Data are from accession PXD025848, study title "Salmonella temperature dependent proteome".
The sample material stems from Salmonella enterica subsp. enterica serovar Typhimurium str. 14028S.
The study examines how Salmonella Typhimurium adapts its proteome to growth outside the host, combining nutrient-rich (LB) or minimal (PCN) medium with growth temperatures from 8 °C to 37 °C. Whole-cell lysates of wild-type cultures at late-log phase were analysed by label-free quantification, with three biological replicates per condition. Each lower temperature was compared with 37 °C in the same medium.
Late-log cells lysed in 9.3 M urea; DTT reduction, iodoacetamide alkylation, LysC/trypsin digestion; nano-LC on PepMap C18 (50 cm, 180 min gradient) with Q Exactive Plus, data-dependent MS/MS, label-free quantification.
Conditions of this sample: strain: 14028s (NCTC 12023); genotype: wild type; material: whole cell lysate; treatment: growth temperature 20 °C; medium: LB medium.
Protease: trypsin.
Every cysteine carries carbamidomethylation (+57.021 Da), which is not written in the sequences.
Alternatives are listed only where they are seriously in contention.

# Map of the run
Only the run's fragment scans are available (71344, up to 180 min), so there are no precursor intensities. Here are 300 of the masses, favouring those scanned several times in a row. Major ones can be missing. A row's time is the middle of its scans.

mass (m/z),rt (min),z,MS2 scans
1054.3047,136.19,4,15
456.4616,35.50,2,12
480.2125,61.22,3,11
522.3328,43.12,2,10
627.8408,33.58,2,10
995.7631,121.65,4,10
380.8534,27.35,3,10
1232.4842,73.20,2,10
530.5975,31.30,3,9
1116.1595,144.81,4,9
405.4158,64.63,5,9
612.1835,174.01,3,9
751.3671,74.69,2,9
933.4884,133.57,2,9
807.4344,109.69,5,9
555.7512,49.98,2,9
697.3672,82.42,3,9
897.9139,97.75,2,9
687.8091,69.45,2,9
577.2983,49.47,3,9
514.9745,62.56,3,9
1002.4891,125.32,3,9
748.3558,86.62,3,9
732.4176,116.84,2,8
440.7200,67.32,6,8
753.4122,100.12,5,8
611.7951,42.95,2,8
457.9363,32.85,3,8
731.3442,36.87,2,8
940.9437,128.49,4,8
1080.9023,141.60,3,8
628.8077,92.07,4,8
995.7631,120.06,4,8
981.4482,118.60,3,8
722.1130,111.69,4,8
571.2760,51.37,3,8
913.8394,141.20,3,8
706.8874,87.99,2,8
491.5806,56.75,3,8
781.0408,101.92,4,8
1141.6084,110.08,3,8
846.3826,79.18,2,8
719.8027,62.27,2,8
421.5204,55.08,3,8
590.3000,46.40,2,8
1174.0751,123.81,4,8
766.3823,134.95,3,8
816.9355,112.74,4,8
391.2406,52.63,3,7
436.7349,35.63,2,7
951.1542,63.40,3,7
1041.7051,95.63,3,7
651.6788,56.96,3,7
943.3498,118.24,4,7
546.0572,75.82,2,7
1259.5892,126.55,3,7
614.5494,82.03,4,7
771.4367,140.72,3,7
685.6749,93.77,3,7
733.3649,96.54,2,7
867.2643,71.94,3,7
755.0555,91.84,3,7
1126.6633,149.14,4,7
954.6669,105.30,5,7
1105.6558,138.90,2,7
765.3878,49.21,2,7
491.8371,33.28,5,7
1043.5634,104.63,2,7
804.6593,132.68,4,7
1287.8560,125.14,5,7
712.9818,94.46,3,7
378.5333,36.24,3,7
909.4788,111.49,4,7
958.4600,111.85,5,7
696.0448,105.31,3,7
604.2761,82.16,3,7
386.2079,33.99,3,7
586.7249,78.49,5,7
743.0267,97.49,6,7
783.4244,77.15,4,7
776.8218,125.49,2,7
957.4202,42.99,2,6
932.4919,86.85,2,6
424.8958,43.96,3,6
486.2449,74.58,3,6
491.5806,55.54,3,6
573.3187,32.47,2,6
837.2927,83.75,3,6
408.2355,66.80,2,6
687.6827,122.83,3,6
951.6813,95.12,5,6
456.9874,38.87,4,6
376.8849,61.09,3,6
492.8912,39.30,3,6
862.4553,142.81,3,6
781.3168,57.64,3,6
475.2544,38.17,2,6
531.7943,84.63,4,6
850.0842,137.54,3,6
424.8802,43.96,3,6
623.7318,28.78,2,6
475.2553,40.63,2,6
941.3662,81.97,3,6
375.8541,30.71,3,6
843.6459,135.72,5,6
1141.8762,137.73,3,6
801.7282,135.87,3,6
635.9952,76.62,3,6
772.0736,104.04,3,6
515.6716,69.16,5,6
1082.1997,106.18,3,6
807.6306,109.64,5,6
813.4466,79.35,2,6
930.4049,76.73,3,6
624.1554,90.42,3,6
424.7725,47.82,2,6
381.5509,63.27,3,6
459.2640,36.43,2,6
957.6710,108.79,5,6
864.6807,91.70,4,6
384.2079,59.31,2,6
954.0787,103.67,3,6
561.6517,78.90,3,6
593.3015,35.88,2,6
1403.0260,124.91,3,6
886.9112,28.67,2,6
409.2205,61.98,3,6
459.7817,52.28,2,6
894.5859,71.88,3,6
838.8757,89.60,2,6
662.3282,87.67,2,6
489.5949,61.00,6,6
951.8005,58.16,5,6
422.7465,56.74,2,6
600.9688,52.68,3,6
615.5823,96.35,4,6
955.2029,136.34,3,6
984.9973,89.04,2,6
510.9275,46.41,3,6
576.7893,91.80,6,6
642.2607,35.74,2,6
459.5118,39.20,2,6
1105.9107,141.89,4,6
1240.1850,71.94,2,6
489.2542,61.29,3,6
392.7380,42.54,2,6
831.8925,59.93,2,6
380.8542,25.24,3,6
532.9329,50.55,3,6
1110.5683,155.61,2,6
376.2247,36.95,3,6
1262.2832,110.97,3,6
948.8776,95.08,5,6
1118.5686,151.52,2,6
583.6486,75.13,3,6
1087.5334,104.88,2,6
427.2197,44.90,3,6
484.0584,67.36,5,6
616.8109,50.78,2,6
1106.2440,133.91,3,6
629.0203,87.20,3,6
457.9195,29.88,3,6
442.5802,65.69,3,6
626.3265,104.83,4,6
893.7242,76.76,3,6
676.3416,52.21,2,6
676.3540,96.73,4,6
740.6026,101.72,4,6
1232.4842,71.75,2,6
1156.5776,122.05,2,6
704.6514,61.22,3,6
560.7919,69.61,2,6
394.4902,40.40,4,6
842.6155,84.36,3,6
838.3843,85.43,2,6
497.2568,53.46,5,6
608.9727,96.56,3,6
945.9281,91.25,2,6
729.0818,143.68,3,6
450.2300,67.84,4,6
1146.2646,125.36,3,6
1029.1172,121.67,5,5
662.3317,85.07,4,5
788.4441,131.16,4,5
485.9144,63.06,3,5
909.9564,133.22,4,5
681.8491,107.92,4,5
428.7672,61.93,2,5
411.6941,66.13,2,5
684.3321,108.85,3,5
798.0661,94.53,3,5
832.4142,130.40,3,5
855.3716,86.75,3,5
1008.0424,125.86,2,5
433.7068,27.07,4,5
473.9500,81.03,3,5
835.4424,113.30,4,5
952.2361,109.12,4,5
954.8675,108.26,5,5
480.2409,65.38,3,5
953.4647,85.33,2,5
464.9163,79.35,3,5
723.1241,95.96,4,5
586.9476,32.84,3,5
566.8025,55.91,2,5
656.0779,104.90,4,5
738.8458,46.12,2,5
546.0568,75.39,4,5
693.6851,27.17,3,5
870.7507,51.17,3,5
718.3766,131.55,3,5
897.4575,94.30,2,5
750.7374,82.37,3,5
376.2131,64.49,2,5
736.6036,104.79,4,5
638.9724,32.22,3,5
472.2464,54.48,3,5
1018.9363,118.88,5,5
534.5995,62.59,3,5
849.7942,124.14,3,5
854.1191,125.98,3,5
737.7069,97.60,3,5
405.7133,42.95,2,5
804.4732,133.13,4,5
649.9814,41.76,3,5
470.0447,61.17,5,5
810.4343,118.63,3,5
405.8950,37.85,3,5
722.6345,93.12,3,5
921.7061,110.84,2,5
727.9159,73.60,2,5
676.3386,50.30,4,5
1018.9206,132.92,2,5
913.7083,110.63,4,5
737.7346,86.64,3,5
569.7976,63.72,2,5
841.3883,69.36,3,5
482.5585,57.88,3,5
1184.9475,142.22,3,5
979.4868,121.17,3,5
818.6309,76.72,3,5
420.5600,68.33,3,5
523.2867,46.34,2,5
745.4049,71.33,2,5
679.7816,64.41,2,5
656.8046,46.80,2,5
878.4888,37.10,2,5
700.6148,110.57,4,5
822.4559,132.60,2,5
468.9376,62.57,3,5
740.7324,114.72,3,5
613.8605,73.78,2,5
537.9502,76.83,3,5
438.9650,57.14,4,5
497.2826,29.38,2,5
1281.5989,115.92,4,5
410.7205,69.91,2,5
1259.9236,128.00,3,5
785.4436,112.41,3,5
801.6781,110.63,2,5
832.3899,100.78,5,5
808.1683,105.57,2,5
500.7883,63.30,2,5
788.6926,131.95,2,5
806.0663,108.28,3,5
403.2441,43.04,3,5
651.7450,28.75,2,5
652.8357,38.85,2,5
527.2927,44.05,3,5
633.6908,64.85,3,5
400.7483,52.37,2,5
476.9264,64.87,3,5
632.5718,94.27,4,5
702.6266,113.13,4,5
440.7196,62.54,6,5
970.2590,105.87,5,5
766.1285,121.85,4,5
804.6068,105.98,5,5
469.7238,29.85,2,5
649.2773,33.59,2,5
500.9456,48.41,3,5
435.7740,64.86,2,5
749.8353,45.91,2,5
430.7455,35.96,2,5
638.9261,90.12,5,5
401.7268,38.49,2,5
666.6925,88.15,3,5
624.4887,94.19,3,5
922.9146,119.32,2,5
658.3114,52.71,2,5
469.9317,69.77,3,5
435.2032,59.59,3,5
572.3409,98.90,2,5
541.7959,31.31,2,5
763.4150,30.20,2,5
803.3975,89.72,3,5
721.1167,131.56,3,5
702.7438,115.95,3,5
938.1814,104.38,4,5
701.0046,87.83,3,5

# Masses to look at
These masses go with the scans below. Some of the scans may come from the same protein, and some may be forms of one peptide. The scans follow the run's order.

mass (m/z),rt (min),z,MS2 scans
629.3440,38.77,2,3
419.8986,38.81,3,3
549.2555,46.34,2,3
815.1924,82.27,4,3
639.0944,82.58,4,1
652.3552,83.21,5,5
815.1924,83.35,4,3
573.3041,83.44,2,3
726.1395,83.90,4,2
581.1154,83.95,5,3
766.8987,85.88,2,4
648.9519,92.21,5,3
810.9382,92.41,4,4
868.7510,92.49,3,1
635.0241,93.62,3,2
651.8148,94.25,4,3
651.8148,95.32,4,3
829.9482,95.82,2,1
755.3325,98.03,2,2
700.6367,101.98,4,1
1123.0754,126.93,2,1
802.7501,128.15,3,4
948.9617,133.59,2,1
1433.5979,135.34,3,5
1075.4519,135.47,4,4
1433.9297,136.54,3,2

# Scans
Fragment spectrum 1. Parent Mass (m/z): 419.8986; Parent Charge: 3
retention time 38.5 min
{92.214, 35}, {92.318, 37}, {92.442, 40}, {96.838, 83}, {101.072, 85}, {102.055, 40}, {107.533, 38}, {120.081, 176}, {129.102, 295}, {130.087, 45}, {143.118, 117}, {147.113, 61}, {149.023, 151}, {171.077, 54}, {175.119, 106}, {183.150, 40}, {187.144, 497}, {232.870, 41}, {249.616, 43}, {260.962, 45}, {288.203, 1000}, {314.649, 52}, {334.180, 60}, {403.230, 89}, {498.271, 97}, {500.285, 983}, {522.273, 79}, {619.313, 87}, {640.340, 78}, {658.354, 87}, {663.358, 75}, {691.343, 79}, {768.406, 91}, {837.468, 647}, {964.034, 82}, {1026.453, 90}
Marked peaks:
175.119 y1 +R
288.203 y2 +I
403.230 y3 +D
500.285 y4 +P
658.354 y6 +GT
522.273 y9++ +KEQ
768.406 y7-H2O
187.144 a2
101.072 Imm-Q
102.055 Imm-E
Putative IDs: {"TLKEQGTPDIR": "99%"}

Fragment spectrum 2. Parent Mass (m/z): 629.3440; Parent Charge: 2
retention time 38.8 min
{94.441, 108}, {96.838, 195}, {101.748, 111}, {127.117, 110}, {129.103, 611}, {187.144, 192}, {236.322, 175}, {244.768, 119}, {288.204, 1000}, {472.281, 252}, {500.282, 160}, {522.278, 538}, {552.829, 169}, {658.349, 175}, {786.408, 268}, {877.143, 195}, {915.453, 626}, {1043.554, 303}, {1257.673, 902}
The same neutral mass as scan 1, at another charge and at about the same time. Recurring here: scan 1's y2, y4, y6 and y9++.
Marked peaks:
288.204 y2 +IR
500.282 y4 +PD
658.349 y6 +GT
786.408 y7 +Q
915.453 y8 +E
1043.554 y9 +K
522.278 y9++
472.281 b4
187.144 a2
1257.673 parent
Putative IDs: {"TLKEQGTPDIR": "99%"}

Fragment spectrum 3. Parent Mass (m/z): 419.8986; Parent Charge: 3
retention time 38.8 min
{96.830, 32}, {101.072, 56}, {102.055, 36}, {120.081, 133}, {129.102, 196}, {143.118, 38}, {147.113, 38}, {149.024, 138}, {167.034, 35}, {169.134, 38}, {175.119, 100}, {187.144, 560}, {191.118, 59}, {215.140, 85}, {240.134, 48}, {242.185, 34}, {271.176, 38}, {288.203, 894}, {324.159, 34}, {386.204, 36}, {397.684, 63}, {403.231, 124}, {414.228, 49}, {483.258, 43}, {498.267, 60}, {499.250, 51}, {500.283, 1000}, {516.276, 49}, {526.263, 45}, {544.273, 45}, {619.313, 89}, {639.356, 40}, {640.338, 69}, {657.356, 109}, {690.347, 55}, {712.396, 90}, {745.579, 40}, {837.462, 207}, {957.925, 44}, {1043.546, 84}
The same precursor as scan 1 and at about the same time. The peaks in common include scan 1's y1, y2, y3 and y4.
Marked peaks:
175.119 y1 +R
288.203 y2 +I
403.231 y3 +D
500.283 y4 +P
1043.546 y9
215.140 b2 +TL
657.356 b6
271.176 y2-NH3
386.204 y3-NH3
483.258 y4-NH3
187.144 a2
414.228 parent-NH3+++
242.185 internal LK
101.072 Imm-Q
102.055 Imm-E
Putative IDs: {"TLKEQGTPDIR": "99%"}

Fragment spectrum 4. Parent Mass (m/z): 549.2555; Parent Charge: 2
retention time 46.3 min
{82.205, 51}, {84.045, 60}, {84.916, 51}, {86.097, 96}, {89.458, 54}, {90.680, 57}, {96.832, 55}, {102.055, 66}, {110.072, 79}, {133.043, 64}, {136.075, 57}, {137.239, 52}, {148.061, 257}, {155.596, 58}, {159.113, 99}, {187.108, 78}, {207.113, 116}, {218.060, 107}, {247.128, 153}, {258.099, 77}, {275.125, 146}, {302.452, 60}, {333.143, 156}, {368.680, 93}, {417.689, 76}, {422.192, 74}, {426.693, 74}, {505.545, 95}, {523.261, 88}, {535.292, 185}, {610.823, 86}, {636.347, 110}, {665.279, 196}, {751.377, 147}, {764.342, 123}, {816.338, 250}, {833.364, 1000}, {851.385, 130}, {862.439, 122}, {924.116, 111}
Marked peaks:
148.061 y1 +E
247.128 y2 +V
275.125 b2 +HH
422.192 b3 +F
665.279 b5 +EN
333.143 b5++
764.342 b6 +V
851.385 b7 +S
833.364 b7-H2O
159.113 internal VS-CO
187.108 internal VS
84.045 Imm-E-H2O
102.055 Imm-E
110.072 Imm-H
Putative IDs: {"HHFENVSVE": "99%"}

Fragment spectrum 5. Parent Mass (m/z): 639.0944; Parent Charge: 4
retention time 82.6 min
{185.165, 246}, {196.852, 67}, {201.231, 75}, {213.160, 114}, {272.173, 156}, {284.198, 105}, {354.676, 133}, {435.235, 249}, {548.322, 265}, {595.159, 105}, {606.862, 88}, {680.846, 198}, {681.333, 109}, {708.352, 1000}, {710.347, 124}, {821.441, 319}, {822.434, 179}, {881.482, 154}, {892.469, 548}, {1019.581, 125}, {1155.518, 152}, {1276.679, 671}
Marked peaks:
272.173 y2 +PR
435.235 y3 +Y
548.322 y4 +I
708.352 y5 +C
354.676 y5++
821.441 y6 +I
892.469 y7 +A
213.160 b2 +VI
284.198 b3 +A
822.434 b7
185.165 a2
Putative IDs: {"VIALCHQAKTPVGNTAAICIYPR": "90%"}

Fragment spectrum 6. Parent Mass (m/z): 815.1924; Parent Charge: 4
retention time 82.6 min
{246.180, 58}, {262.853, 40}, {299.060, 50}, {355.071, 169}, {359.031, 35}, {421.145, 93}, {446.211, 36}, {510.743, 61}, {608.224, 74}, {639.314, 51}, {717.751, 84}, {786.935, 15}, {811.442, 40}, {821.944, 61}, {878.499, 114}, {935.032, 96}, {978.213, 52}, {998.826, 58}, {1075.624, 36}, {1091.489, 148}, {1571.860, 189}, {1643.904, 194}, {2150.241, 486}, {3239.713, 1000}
Marked peaks:
246.180 y2 +VK
1571.860 y13
821.944 y14++ +A
878.499 y15++ +I
935.032 y16++ +I
2150.241 y19 +PAL
1075.624 y19++
446.211 b8-H2O++
1091.489 b10-NH3
Putative IDs: {"QAQVVMHDQAPALIIAHSTVYEPVRKEVK": "60%", "something else": "40%"}

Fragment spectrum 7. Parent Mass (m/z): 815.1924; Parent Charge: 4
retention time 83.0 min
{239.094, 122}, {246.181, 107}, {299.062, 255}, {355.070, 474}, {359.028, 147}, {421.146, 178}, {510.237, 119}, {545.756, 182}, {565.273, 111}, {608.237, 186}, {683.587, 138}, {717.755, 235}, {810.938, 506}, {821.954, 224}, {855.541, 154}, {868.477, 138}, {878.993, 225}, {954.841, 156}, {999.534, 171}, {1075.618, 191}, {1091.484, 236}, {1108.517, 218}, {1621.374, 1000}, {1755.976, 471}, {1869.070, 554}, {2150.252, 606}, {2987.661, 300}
Marked peaks:
246.181 y2 +VK
855.541 y7
821.954 y14++
1755.976 y15 +I
1869.070 y16 +I
2150.252 y19 +PAL
1075.618 y19++
1108.517 b10
510.237 b9-H2O++
1091.484 b10-NH3
545.756 b10-H2O++
810.938 parent-NH3++++
Putative IDs: {"QAQVVMHDQAPALIIAHSTVYEPVRKEVK": "60%", "something else": "40%"}

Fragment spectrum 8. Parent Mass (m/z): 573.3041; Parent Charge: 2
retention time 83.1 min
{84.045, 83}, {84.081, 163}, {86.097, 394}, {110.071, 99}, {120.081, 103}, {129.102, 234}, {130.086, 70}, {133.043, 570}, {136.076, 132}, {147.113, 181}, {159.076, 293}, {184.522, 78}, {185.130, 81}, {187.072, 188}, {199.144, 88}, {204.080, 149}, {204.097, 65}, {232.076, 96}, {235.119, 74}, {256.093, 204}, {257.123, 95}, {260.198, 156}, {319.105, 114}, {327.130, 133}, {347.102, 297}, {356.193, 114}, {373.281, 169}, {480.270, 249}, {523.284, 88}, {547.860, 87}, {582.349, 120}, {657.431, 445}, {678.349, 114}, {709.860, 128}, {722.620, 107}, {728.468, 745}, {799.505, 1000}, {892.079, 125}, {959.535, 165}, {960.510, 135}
Marked peaks:
147.113 y1 +K
260.198 y2 +L
373.281 y3 +L
657.431 y6 +ANV
728.468 y7 +A
799.505 y8 +A
959.535 y9 +C
480.270 y9++
187.072 b2 +DA
347.102 b3 +C
129.102 y1-H2O
130.086 y1-NH3
159.076 a2
319.105 a3
204.080 internal AC-CO
232.076 internal AC
257.123 internal AAN
356.193 internal AANV
84.081 Imm-K-NH3
86.097 Imm-L/I
133.043 Imm-C(cam)
Putative IDs: {"DACAAANVLLK": "99%"}

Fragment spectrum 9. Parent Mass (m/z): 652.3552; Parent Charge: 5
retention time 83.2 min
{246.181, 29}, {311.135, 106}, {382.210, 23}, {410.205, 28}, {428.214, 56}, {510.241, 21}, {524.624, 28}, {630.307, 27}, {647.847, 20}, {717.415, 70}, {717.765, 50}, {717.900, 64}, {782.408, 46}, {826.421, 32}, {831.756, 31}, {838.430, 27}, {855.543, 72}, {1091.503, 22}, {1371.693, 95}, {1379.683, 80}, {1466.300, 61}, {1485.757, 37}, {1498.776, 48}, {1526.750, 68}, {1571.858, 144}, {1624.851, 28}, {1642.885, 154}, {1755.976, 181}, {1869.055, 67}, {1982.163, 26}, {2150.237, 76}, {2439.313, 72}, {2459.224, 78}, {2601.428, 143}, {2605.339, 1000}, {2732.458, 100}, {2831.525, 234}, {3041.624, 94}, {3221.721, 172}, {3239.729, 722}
Marked peaks:
246.181 y2 +VK
855.543 y7
717.900 y12++
1571.858 y13 +H
524.624 y13+++
1642.885 y14 +A
1755.976 y15 +I
1869.055 y16 +I
1982.163 y17 +L
2150.237 y19 +PA
717.415 y19+++
2601.428 y23
2732.458 y24 +M
2831.525 y25 +V
3041.624 y27-NH3
311.135 b3-NH3
410.205 b4-NH3
510.241 b9-H2O++
1091.503 b10-NH3
1371.693 b13-H2O
1485.757 b14-NH3
Putative IDs: {"QAQVVMHDQAPALIIAHSTVYEPVRKEVK": "90%"}

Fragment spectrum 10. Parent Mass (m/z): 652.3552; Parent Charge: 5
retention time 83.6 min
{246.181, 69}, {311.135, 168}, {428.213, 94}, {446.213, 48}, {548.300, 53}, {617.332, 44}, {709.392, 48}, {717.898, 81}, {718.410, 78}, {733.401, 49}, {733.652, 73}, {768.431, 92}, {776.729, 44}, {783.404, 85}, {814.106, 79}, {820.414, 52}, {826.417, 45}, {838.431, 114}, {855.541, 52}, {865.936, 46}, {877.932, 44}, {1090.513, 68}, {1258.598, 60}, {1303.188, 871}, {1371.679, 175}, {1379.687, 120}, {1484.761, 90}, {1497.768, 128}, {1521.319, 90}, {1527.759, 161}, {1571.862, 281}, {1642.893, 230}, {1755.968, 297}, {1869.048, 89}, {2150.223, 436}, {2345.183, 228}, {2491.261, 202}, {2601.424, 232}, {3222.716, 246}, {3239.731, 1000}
The same precursor as scan 9 and at about the same time. The peaks in common include that scan's y7, y12++, y13, y14, y15, y16, y19 and y23.
Marked peaks:
246.181 y2 +VK
855.541 y7
717.898 y12++
1571.862 y13 +H
1642.893 y14 +A
548.300 y14+++
1755.968 y15 +I
1869.048 y16 +I
2150.223 y19 +PAL
2601.424 y23
709.392 y12-NH3++
1521.319 y27-NH3++
311.135 b3-NH3
446.213 b8-H2O++
1090.513 b10-H2O
1258.598 b12-H2O
1371.679 b13-H2O
1484.761 b14-H2O
1497.768 b27-H2O++
Putative IDs: {"QAQVVMHDQAPALIIAHSTVYEPVRKEVK": "90%"}

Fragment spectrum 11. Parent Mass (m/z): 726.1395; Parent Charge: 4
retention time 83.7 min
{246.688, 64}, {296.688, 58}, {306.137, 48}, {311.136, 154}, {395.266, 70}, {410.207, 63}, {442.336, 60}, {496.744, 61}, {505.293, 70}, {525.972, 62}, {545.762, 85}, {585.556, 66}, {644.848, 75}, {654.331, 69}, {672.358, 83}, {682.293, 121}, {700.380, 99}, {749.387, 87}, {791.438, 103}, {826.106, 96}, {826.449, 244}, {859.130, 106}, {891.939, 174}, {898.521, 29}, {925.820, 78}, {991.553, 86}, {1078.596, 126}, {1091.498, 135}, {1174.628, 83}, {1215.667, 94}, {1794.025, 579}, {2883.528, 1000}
Marked peaks:
791.438 y6
991.553 y8 +TV
1078.596 y9 +S
1215.667 y10 +H
700.380 y12++ +IA
1794.025 y16
311.136 b3-NH3
410.207 b4-NH3
1091.498 b10-NH3
545.762 b10-H2O++
395.266 internal PALI
Putative IDs: {"QAQVVMHDQAPALIIAHSTVYEPVRK": "60%", "something else": "40%"}

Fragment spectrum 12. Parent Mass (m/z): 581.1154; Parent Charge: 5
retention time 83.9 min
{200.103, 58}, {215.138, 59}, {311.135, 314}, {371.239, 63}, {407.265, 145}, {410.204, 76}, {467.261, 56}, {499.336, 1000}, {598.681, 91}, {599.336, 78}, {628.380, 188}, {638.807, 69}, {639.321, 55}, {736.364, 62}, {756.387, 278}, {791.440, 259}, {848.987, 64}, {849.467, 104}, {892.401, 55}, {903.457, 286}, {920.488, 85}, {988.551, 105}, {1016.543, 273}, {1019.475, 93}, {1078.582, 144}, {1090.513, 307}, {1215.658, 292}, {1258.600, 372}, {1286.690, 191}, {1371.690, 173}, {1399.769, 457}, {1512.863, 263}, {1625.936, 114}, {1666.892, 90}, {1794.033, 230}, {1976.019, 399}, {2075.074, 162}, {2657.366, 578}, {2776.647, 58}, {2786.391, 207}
Compared with scan 9, this peptide measures about 356.20 Da lighter. Moved by the same mass: that scan's y7 to 499.336 (y4 here), y13 to 1215.658 (y10 here), y14 to 1286.690 (y11 here), y15 to 1399.769 (y12 here), y16 to 1512.863 (y13 here).
Marked peaks:
499.336 y4
628.380 y5 +E
791.440 y6 +Y
1078.582 y9 +STV
1215.658 y10 +H
1286.690 y11 +A
1399.769 y12 +I
467.261 y12+++
1512.863 y13 +I
1625.936 y14 +L
848.987 y15++ +A
1794.033 y16 +P
598.681 y16+++
200.103 b2 +QA
638.807 b12++
988.551 y18-NH3++
311.135 b3-NH3
410.204 b4-NH3
639.321 b6-H2O
892.401 b8-NH3
1019.475 b9-H2O
1090.513 b10-H2O
1258.600 b12-H2O
1371.690 b13-H2O
Putative IDs: {"QAQVVMHDQAPALIIAHSTVYEPVRK": "90%"}

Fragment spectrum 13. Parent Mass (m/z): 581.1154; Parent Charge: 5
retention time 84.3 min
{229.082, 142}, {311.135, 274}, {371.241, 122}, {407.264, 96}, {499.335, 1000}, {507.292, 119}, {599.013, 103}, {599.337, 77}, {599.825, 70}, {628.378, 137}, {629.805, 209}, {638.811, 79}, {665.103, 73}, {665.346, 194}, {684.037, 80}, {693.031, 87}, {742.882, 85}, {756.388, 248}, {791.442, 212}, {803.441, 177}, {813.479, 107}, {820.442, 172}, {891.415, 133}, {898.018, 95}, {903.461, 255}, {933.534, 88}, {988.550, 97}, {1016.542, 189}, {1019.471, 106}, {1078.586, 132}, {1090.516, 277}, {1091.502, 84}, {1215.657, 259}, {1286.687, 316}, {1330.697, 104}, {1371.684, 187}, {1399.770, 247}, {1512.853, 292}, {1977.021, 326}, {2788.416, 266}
The same precursor as scan 12 and at about the same time. Recurring here: scan 12's y4, y5, y6, y9, y10, y11, y12 and y13.
Marked peaks:
499.335 y4
628.378 y5 +E
791.442 y6 +Y
1078.586 y9 +STV
1215.657 y10 +H
1286.687 y11 +A
1399.770 y12 +I
1512.853 y13 +I
813.479 y14++ +L
638.811 b12++
988.550 y18-NH3++
311.135 b3-NH3
891.415 b8-H2O
1019.471 b9-H2O
1090.516 b10-H2O
1091.502 b10-NH3
629.805 b12-H2O++
1371.684 b13-H2O
742.882 b14-H2O++
Putative IDs: {"QAQVVMHDQAPALIIAHSTVYEPVRK": "90%"}

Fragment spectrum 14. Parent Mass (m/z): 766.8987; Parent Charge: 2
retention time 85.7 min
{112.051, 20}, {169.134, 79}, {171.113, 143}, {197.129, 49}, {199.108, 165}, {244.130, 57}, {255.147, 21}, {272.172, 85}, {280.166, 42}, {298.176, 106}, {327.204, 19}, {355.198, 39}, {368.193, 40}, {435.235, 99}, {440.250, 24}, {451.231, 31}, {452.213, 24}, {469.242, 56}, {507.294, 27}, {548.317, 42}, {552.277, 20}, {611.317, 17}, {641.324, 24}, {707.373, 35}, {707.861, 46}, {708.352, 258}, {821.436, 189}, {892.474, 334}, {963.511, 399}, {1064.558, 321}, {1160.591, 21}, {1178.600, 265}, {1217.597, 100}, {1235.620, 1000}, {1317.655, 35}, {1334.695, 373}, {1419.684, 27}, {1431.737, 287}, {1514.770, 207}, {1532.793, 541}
Relative to scan 5, the neutral mass is about 1020.57 Da lighter. Shared peaks include scan 5's y2, y3, y4, y5, y6 and y7.
Marked peaks:
272.172 y2 +PR
435.235 y3 +Y
548.317 y4 +I
708.352 y5 +C
821.436 y6 +I
892.474 y7 +A
963.511 y8 +A
1064.558 y9 +T
1178.600 y10 +N
1235.620 y11 +G
1334.695 y12 +V
1431.737 y13 +P
199.108 b2 +TP
298.176 b3 +V
355.198 b4 +G
469.242 b5 +N
641.324 b7 +TA
255.147 y2-NH3
1160.591 y10-H2O
1317.655 y12-NH3
707.373 y13-H2O++
707.861 y13-NH3++
280.166 b3-H2O
451.231 b5-H2O
452.213 b5-NH3
552.277 b6-H2O
171.113 a2
327.204 a4
1532.793 parent
169.134 internal PV-CO
197.129 internal PV
244.130 internal TAA
368.193 internal PVGN
Putative IDs: {"TPVGNTAAICIYPR": "99%"}

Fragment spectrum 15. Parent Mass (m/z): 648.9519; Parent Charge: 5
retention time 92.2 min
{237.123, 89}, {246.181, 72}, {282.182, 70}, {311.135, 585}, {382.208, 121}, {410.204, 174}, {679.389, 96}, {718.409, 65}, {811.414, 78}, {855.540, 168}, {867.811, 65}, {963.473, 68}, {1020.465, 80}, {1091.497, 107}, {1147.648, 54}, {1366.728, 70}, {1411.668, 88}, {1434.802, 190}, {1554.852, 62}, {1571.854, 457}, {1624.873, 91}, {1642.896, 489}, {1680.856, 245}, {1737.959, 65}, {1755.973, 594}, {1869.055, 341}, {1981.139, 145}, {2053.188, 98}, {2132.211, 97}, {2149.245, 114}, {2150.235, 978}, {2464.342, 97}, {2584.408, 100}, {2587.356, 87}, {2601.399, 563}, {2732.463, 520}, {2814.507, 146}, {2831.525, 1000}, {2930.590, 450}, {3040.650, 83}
Compared with scan 9, this peptide measures about 17.02 Da lighter. The peaks in common include scan 9's y13, y14, y15, y16, y19, y23, y24 and y25.
Marked peaks:
246.181 y2 +VK
855.540 y7
1147.648 y9 +YE
1434.802 y12 +STV
1571.854 y13 +H
1642.896 y14 +A
1755.973 y15 +I
1869.055 y16 +I
2053.188 y18 +AL
2150.235 y19 +P
2464.342 y22 +DQA
2601.399 y23 +H
867.811 y23+++
2732.463 y24 +M
1366.728 y24++
2831.525 y25 +V
2930.590 y26 +V
311.135 b3 +[-17.0265]-QAQ
410.204 b4 +V
1020.465 b9
1091.497 b10 +A
1624.873 y14-H2O
1737.959 y15-H2O
2132.211 y19-H2O
2584.408 y23-NH3
2814.507 y25-NH3
3040.650 y27-H2O
382.208 a4
282.182 internal PAL
Putative IDs: {"[-17.0265]-QAQVVMHDQAPALIIAHSTVYEPVRKEVK": "99%"}

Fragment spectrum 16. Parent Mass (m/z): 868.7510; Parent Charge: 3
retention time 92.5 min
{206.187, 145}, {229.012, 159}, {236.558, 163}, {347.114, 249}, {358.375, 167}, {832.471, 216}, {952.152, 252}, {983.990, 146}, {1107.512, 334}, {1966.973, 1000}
Marked peaks:
1966.973 y17
983.990 y17++
347.114 b2 +WC
1107.512 y10-NH3
Putative IDs: {"WCYKPFEDLIQPARATDDHNK": "60%", "something else": "40%"}

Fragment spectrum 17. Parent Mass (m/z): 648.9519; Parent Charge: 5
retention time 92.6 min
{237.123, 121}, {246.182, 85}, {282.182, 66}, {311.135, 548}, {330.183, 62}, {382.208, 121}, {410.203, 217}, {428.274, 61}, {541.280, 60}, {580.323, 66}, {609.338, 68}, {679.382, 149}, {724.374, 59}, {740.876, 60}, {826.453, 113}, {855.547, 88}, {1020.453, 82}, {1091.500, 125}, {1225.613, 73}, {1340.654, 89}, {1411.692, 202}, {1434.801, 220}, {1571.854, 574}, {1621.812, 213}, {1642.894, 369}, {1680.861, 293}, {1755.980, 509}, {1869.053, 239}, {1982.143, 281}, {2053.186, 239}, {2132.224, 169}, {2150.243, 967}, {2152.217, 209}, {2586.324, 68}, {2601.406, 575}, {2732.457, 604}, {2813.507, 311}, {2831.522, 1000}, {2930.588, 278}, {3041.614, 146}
Same precursor as scan 15 and at about the same time. Shared peaks include scan 15's y15, y16, y18, y19, y23, y24, y25 and y26.
Marked peaks:
246.182 y2 +VK
855.547 y7
428.274 y7++
1434.801 y12
1571.854 y13 +H
1642.894 y14 +A
1755.980 y15 +I
1869.053 y16 +I
1982.143 y17 +L
2053.186 y18 +A
2150.243 y19 +P
2601.406 y23
2732.457 y24 +M
2831.522 y25 +V
2930.588 y26 +V
311.135 b3 +[-17.0265]-QAQ
410.203 b4 +V
1020.453 b9
1091.500 b10 +A
2132.224 y19-H2O
2813.507 y25-H2O
3041.614 y27-NH3
382.208 a4
282.182 internal PAL
330.183 internal VVM
Putative IDs: {"[-17.0265]-QAQVVMHDQAPALIIAHSTVYEPVRKEVK": "99%"}

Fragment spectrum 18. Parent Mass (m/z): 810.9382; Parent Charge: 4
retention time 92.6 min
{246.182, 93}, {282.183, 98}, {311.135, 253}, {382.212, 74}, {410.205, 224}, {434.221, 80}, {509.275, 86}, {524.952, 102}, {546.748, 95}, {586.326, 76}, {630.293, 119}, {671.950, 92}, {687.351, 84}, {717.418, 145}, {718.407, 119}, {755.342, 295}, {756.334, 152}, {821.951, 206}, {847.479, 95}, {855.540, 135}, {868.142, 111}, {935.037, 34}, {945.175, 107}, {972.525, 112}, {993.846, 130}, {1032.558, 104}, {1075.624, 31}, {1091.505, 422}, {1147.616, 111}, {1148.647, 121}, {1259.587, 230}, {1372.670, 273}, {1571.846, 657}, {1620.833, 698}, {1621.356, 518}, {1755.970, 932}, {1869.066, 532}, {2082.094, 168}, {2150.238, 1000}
The same neutral mass as scan 15, at another charge and at about the same time. Shared peaks include scan 15's b4, b10, y2, y7, y13, y15, y16 and y19.
Marked peaks:
246.182 y2 +VK
855.540 y7
1571.846 y13
821.951 y14++ +A
1755.970 y15 +I
1869.066 y16 +I
935.037 y16++
2150.238 y19 +PAL
1075.624 y19++
717.418 y19+++
311.135 b3 +[-17.0265]-QAQ
410.205 b4 +V
509.275 b5 +V
1091.505 b10
1259.587 b12 +PA
630.293 b12++
1372.670 b13 +L
382.212 a4
282.183 internal PAL
Putative IDs: {"[-17.0265]-QAQVVMHDQAPALIIAHSTVYEPVRKEVK": "90%"}

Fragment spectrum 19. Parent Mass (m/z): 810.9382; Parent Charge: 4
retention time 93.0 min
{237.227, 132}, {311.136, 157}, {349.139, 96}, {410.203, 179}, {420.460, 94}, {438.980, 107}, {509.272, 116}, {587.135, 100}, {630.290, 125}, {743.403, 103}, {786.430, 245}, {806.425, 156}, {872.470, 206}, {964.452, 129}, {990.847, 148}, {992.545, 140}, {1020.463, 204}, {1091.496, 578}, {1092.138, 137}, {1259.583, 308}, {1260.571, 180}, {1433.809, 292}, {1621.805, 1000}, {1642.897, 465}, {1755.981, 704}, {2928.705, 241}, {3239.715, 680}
The same precursor as scan 18 and at about the same time. Recurring here: that scan's b3, b4, b5, b10, b12, b12++ and y15.
Marked peaks:
786.430 y13++
1642.897 y14 +A
1755.981 y15 +I
311.136 b3 +[-17.0265]-QAQ
410.203 b4 +V
509.272 b5 +V
1020.463 b9
1091.496 b10 +A
1259.583 b12 +PA
630.290 b12++
806.425 parent-H2O++++
Putative IDs: {"[-17.0265]-QAQVVMHDQAPALIIAHSTVYEPVRKEVK": "90%"}

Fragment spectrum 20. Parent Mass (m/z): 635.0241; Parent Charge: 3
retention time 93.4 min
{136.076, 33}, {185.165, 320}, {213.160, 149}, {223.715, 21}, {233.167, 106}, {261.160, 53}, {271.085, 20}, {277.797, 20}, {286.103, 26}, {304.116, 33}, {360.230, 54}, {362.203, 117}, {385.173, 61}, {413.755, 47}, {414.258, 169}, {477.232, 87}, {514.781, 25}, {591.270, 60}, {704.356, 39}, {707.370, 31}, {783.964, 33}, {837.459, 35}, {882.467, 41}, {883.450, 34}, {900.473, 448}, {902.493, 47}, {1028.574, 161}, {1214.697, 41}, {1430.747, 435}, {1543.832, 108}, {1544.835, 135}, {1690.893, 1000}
Marked peaks:
362.203 y4
477.232 y5 +N[+0.9840]
591.270 y6 +N
704.356 y7 +I
900.473 y9 +PV
1028.574 y10 +K
514.781 y10++
1214.697 y12 +SV
1430.747 y14 +TD
1543.832 y15 +I
1690.893 y16 +F
213.160 b2 +LV
360.230 b3 +F
882.467 y9-H2O
883.450 y9-NH3
707.370 y14-NH3++
185.165 a2
233.167 internal FI-CO
261.160 internal FI
286.103 internal TDS-H2O
304.116 internal TDS
1544.835 y15 isotope
Putative IDs: {"LVFITDSVKPVINN[+0.9840]GGTK": "98%"}

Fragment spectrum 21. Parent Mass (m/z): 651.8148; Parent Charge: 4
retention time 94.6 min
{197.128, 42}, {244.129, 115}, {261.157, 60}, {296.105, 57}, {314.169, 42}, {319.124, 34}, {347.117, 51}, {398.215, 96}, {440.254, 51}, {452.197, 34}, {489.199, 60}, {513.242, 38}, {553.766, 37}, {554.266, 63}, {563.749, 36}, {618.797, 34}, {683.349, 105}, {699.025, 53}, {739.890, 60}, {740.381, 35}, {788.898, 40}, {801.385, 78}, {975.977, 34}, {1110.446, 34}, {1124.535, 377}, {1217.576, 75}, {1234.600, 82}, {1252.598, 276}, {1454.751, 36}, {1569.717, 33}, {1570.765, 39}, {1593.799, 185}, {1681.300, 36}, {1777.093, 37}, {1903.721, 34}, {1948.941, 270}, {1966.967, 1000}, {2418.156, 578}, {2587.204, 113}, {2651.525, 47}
Marked peaks:
261.157 y2 +NK
398.215 y3 +H
513.242 y4 +D
1124.535 y10
1252.598 y11 +Q
683.349 y12++ +I
739.890 y13++ +L
1593.799 y14 +D
1966.967 y17 +PFE
699.025 y18+++ +K
2418.156 y20 +CY
347.117 b2 +WC
244.129 y2-NH3
553.766 y10-H2O++
554.266 y10-NH3++
1234.600 y11-H2O
1948.941 y17-H2O
319.124 a2
452.197 internal CYK
489.199 internal PFED
Putative IDs: {"WCYKPFEDLIQPARATDDHNK": "99%"}

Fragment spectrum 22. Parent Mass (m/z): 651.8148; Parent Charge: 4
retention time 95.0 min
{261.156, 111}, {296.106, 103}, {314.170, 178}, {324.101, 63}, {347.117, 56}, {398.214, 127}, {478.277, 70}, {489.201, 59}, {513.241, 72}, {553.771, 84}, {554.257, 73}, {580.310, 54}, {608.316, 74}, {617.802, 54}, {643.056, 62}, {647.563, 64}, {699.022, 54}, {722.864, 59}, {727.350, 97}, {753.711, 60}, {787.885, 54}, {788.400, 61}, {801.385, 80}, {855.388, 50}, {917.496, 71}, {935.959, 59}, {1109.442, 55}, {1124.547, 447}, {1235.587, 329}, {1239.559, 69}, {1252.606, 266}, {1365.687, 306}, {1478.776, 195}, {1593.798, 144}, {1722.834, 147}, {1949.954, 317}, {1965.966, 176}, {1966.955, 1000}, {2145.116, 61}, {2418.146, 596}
The same precursor as scan 21 and at about the same time. The peaks in common include that scan's y3, y4, y10, y11, y14, y17, y18+++ and y20.
Marked peaks:
261.156 y2 +NK
398.214 y3 +H
513.241 y4 +D
1124.547 y10
1252.606 y11 +Q
1365.687 y12 +I
1478.776 y13 +L
1593.798 y14 +D
1722.834 y15 +E
1966.955 y17 +PF
699.022 y18+++ +K
2418.146 y20 +CY
347.117 b2 +WC
1239.559 b9
553.771 y10-H2O++
554.257 y10-NH3++
1235.587 y11-NH3
617.802 y11-H2O++
788.400 y14-H2O++
1949.954 y17-NH3
1109.442 b8-NH3
647.563 parent-NH3++++
296.106 internal CY-CO
324.101 internal CY
489.201 internal PFED
Putative IDs: {"WCYKPFEDLIQPARATDDHNK": "99%"}

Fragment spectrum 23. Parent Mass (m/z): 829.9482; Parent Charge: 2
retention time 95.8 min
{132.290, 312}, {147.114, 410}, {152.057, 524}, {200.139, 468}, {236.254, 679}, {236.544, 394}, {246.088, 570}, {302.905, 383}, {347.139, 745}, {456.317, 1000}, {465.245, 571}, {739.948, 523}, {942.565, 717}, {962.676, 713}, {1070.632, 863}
Marked peaks:
147.114 y1 +K
456.317 y4 +PLV
942.565 y9
1070.632 y10 +Q
246.088 b2 +MN
347.139 b3 +T
Putative IDs: {"MNTLEQTIGNTPLVK": "90%"}

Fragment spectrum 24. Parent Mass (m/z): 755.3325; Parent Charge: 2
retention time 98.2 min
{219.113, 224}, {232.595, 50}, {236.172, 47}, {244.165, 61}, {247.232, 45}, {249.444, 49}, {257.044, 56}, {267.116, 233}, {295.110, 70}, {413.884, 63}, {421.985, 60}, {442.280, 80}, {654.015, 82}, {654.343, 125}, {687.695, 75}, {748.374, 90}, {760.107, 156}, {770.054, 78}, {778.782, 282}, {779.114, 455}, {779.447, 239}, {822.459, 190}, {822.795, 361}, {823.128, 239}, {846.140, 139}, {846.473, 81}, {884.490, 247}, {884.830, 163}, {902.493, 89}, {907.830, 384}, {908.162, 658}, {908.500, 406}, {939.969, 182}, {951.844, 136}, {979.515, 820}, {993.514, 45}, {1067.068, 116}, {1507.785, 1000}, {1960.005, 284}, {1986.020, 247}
Marked peaks: none made
Putative IDs: unassigned

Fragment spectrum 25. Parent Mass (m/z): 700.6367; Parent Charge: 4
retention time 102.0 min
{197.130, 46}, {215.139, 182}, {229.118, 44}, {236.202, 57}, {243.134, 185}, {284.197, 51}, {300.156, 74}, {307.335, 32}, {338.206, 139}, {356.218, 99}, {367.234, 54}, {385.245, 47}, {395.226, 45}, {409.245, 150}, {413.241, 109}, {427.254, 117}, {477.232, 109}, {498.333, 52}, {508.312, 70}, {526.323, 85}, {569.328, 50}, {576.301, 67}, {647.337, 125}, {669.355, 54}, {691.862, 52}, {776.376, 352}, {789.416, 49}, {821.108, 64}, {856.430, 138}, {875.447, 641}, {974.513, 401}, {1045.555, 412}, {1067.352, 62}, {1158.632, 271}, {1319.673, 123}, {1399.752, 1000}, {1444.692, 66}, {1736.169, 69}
Marked peaks: none made
Putative IDs: no confident match
Part of the spectrum fits: EILAVVEAVSNEK, charge 2, m/z 700.89; its peaks: b2 243.134, b3 356.218, b4 427.254, y4 477.232, b5 526.323, y5 576.301, y6 647.337, y7 776.376, y8 875.447, y9 974.513, y10 1045.555, y11 1158.632

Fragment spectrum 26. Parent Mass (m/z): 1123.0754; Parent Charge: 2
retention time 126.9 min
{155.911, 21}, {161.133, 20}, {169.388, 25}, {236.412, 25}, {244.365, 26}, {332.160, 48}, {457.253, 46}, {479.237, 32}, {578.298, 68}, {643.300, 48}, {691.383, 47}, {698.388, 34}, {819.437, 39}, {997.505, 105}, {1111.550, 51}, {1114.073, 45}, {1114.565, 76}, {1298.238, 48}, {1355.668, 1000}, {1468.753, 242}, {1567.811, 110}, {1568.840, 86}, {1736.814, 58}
Marked peaks:
457.253 y4
698.388 y6 +IQ
997.505 y9 +PSD
1111.550 y10 +N
1355.668 y12 +PF
1468.753 y13 +L
1567.811 y14 +V
1114.073 parent-H2O++
1114.565 parent-NH3++
332.160 internal PFS
578.298 internal PFSFV
691.383 internal PFSFVL
Putative IDs: {"QAPFSFVLPFNPSDIQPNAR": "90%"}

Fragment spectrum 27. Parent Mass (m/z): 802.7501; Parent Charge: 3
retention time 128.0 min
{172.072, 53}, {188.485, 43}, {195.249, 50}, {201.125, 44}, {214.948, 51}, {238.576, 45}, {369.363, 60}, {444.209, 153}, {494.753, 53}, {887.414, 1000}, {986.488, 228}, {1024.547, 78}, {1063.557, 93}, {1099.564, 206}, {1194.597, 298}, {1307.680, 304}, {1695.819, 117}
Marked peaks: none made
Putative IDs: unidentified

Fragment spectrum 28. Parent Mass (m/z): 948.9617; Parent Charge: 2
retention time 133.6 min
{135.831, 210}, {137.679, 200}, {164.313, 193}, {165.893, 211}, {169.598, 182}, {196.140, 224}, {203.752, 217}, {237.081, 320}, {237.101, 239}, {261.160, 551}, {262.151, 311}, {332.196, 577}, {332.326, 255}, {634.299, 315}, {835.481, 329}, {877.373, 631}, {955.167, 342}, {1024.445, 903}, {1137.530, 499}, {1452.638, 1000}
Marked peaks:
262.151 y2 +SR
634.299 y5 +WAD
877.373 y8 +GAD
1024.445 y9 +F
1137.530 y10 +L
1452.638 y13 +ADE
261.160 b2 +FL
332.196 b3 +A
Putative IDs: {"FLAIADELFGADWADSR": "99%"}

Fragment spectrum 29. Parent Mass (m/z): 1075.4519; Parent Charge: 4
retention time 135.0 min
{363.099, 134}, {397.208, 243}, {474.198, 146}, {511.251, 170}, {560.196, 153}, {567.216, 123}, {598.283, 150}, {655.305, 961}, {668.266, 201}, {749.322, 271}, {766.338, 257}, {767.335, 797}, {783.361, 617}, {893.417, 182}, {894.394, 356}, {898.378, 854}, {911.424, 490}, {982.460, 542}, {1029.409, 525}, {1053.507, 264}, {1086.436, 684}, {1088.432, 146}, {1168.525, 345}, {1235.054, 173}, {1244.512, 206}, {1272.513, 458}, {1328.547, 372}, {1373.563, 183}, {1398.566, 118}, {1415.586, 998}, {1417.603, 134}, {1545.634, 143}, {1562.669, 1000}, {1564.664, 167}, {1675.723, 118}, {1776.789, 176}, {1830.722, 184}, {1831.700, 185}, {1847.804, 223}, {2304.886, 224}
Marked peaks:
397.208 y3 +YSK
511.251 y4 +N
598.283 y5 +S
655.305 y6 +G
783.361 y7 +Q
911.424 y8 +Q
982.460 y9 +A
1053.507 y10 +A
1168.525 y11 +D
1328.547 y12 +C
1415.586 y13 +S
1562.669 y14 +F
1776.789 y16 +TL
567.216 b5
668.266 b6 +T
767.335 b7 +V
898.378 b8 +M
1029.409 b9 +M
1086.436 b10 +G
1272.513 b11 +W
1373.563 b12 +T
1831.700 b17
2304.886 b21
766.338 y7-NH3
893.417 y8-H2O
894.394 y8-NH3
1398.566 y13-NH3
749.322 b7-H2O
1244.512 a11
363.099 internal SCD
474.198 internal PDNF
Putative IDs: {"DGEHQTVMMGWTGDNGDPDNFFATLFSCDAAQQGSNYSK": "99%"}

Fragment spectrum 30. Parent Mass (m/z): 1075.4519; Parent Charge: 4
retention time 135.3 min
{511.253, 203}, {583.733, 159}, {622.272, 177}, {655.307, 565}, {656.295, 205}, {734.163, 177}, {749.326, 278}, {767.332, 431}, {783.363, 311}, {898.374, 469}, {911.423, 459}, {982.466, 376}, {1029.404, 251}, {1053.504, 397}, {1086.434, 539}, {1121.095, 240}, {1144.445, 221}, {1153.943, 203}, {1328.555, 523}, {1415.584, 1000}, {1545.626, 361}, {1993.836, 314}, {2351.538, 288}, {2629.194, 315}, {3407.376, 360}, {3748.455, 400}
The same precursor as scan 29 and at about the same time. The peaks in common include scan 29's y4, y6, y7, y8, y9, y10, y12 and y13.
Marked peaks:
511.253 y4
655.307 y6 +GS
783.363 y7 +Q
911.423 y8 +Q
982.466 y9 +A
1053.504 y10 +A
1328.555 y12 +CD
1415.584 y13 +S
767.332 b7
898.374 b8 +M
1029.404 b9 +M
1086.434 b10 +G
1545.626 b14
749.326 b7-H2O
1144.445 b21-NH3++
Putative IDs: {"DGEHQTVMMGWTGDNGDPDNFFATLFSCDAAQQGSNYSK": "90%"}

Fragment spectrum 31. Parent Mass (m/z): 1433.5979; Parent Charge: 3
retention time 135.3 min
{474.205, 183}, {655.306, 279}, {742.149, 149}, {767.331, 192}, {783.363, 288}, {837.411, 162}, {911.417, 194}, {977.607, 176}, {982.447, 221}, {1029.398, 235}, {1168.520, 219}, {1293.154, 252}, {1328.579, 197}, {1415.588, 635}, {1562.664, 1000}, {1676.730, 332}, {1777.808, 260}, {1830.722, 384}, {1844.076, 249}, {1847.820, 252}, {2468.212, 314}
Same neutral mass as scan 29, in a different charge state and at about the same time. Shared peaks include that scan's b9, y6, y7, y8, y9, y11, y13 and y14.
Marked peaks:
655.306 y6
783.363 y7 +Q
911.417 y8 +Q
982.447 y9 +A
1168.520 y11 +DA
1328.579 y12 +C
1415.588 y13 +S
1562.664 y14 +F
1847.820 y17 +ATL
767.331 b7
1029.398 b9 +MM
Putative IDs: {"DGEHQTVMMGWTGDNGDPDNFFATLFSCDAAQQGSNYSK": "90%"}

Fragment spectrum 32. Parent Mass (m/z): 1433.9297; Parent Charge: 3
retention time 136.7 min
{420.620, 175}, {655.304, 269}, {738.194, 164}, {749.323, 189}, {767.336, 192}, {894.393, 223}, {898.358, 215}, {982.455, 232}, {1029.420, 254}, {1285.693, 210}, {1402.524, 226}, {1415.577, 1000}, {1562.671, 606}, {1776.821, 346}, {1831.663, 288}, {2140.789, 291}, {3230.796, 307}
Marked peaks:
655.304 y6
982.455 y9 +AQQ
1415.577 y13
1562.671 y14 +F
1776.821 y16 +TL
767.336 b7
898.358 b8 +M
1029.420 b9 +M
894.393 y8-NH3
749.323 b7-H2O
2140.789 b20-H2O
Putative IDs: {"DGEHQTVMMGWTGDN[+0.9840]GDPDNFFATLFSCDAAQQGSNYSK": "40%", "DGEHQTVMMGWTGDNGDPDNFFATLFSCDAAQQGSNYSK selected as M+1": "10%", "DGEHQTVMMGWTGDNGDPDN[+0.9840]FFATLFSCDAAQQGSNYSK": "10%", "something else": "40%"}
The extra dalton could be deamidation or an isotope peak.

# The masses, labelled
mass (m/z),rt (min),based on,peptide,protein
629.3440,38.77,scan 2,TLKEQGTPDIR,deoC
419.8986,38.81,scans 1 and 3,TLKEQGTPDIR,deoC
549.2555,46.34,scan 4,HHFENVSVE,dppA
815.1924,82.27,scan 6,QAQVVMHDQAPALIIAHSTVYEPVRKEVK (uncertain),"dppA, if the peptide is right"
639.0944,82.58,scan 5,VIALCHQAKTPVGNTAAICIYPR,deoC
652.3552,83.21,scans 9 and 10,QAQVVMHDQAPALIIAHSTVYEPVRKEVK,dppA
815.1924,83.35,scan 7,QAQVVMHDQAPALIIAHSTVYEPVRKEVK (uncertain),"dppA, if the peptide is right"
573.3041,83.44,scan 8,DACAAANVLLK,deoC
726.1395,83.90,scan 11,QAQVVMHDQAPALIIAHSTVYEPVRK (uncertain),"dppA, if the peptide is right"
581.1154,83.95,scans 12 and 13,QAQVVMHDQAPALIIAHSTVYEPVRK,dppA
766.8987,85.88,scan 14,TPVGNTAAICIYPR,deoC
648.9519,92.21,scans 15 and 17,[-17.0265]-QAQVVMHDQAPALIIAHSTVYEPVRKEVK,dppA
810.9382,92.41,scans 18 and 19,[-17.0265]-QAQVVMHDQAPALIIAHSTVYEPVRKEVK,dppA
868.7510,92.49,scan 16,WCYKPFEDLIQPARATDDHNK (uncertain),"dppA, if the peptide is right"
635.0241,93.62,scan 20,LVFITDSVKPVINN[+0.9840]GGTK,ybaY
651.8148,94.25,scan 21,WCYKPFEDLIQPARATDDHNK,dppA
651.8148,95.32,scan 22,WCYKPFEDLIQPARATDDHNK,dppA
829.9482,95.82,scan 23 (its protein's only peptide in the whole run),MNTLEQTIGNTPLVK,cysM (rests on one peptide)
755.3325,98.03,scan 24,unassigned,-
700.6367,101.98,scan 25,unassigned,-
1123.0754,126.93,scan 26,QAPFSFVLPFNPSDIQPNAR,ybaY
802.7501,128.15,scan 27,unassigned,-
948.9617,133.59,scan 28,FLAIADELFGADWADSR,deoC
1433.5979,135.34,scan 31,DGEHQTVMMGWTGDNGDPDNFFATLFSCDAAQQGSNYSK,dppA
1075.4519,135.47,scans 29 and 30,DGEHQTVMMGWTGDNGDPDNFFATLFSCDAAQQGSNYSK,dppA
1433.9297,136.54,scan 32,DGEHQTVMMGWTGDN[+0.9840]GDPDNFFATLFSCDAAQQGSNYSK (only a guess),"dppA, if the peptide is right"

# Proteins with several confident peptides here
- Scans 1, 2, 3, 5, 8, 14 and 28: 5 peptides of Deoxyribose-phosphate aldolase (deoC, Q8ZJV8). These scans cover residues 29-51, 59-69, 127-137 and 215-231 of its 259 residues.
- Scans 4, 9, 10, 12, 13, 15, 17, 18, 19, 21, 22, 29, 30 and 31: 5 peptides of Dipeptide transport protein (dppA, A0A0F6B8B4). These scans cover residues 423-482, 489-517 and 527-535 of its 535 residues. Scans 6, 7, 11, 16 and 32 may belong here too.
- Scans 20 and 26: 2 peptides of Lipoprotein (ybaY, A0A0F6AXU5). These scans cover residues 95-114 and 127-144 of its 189 residues.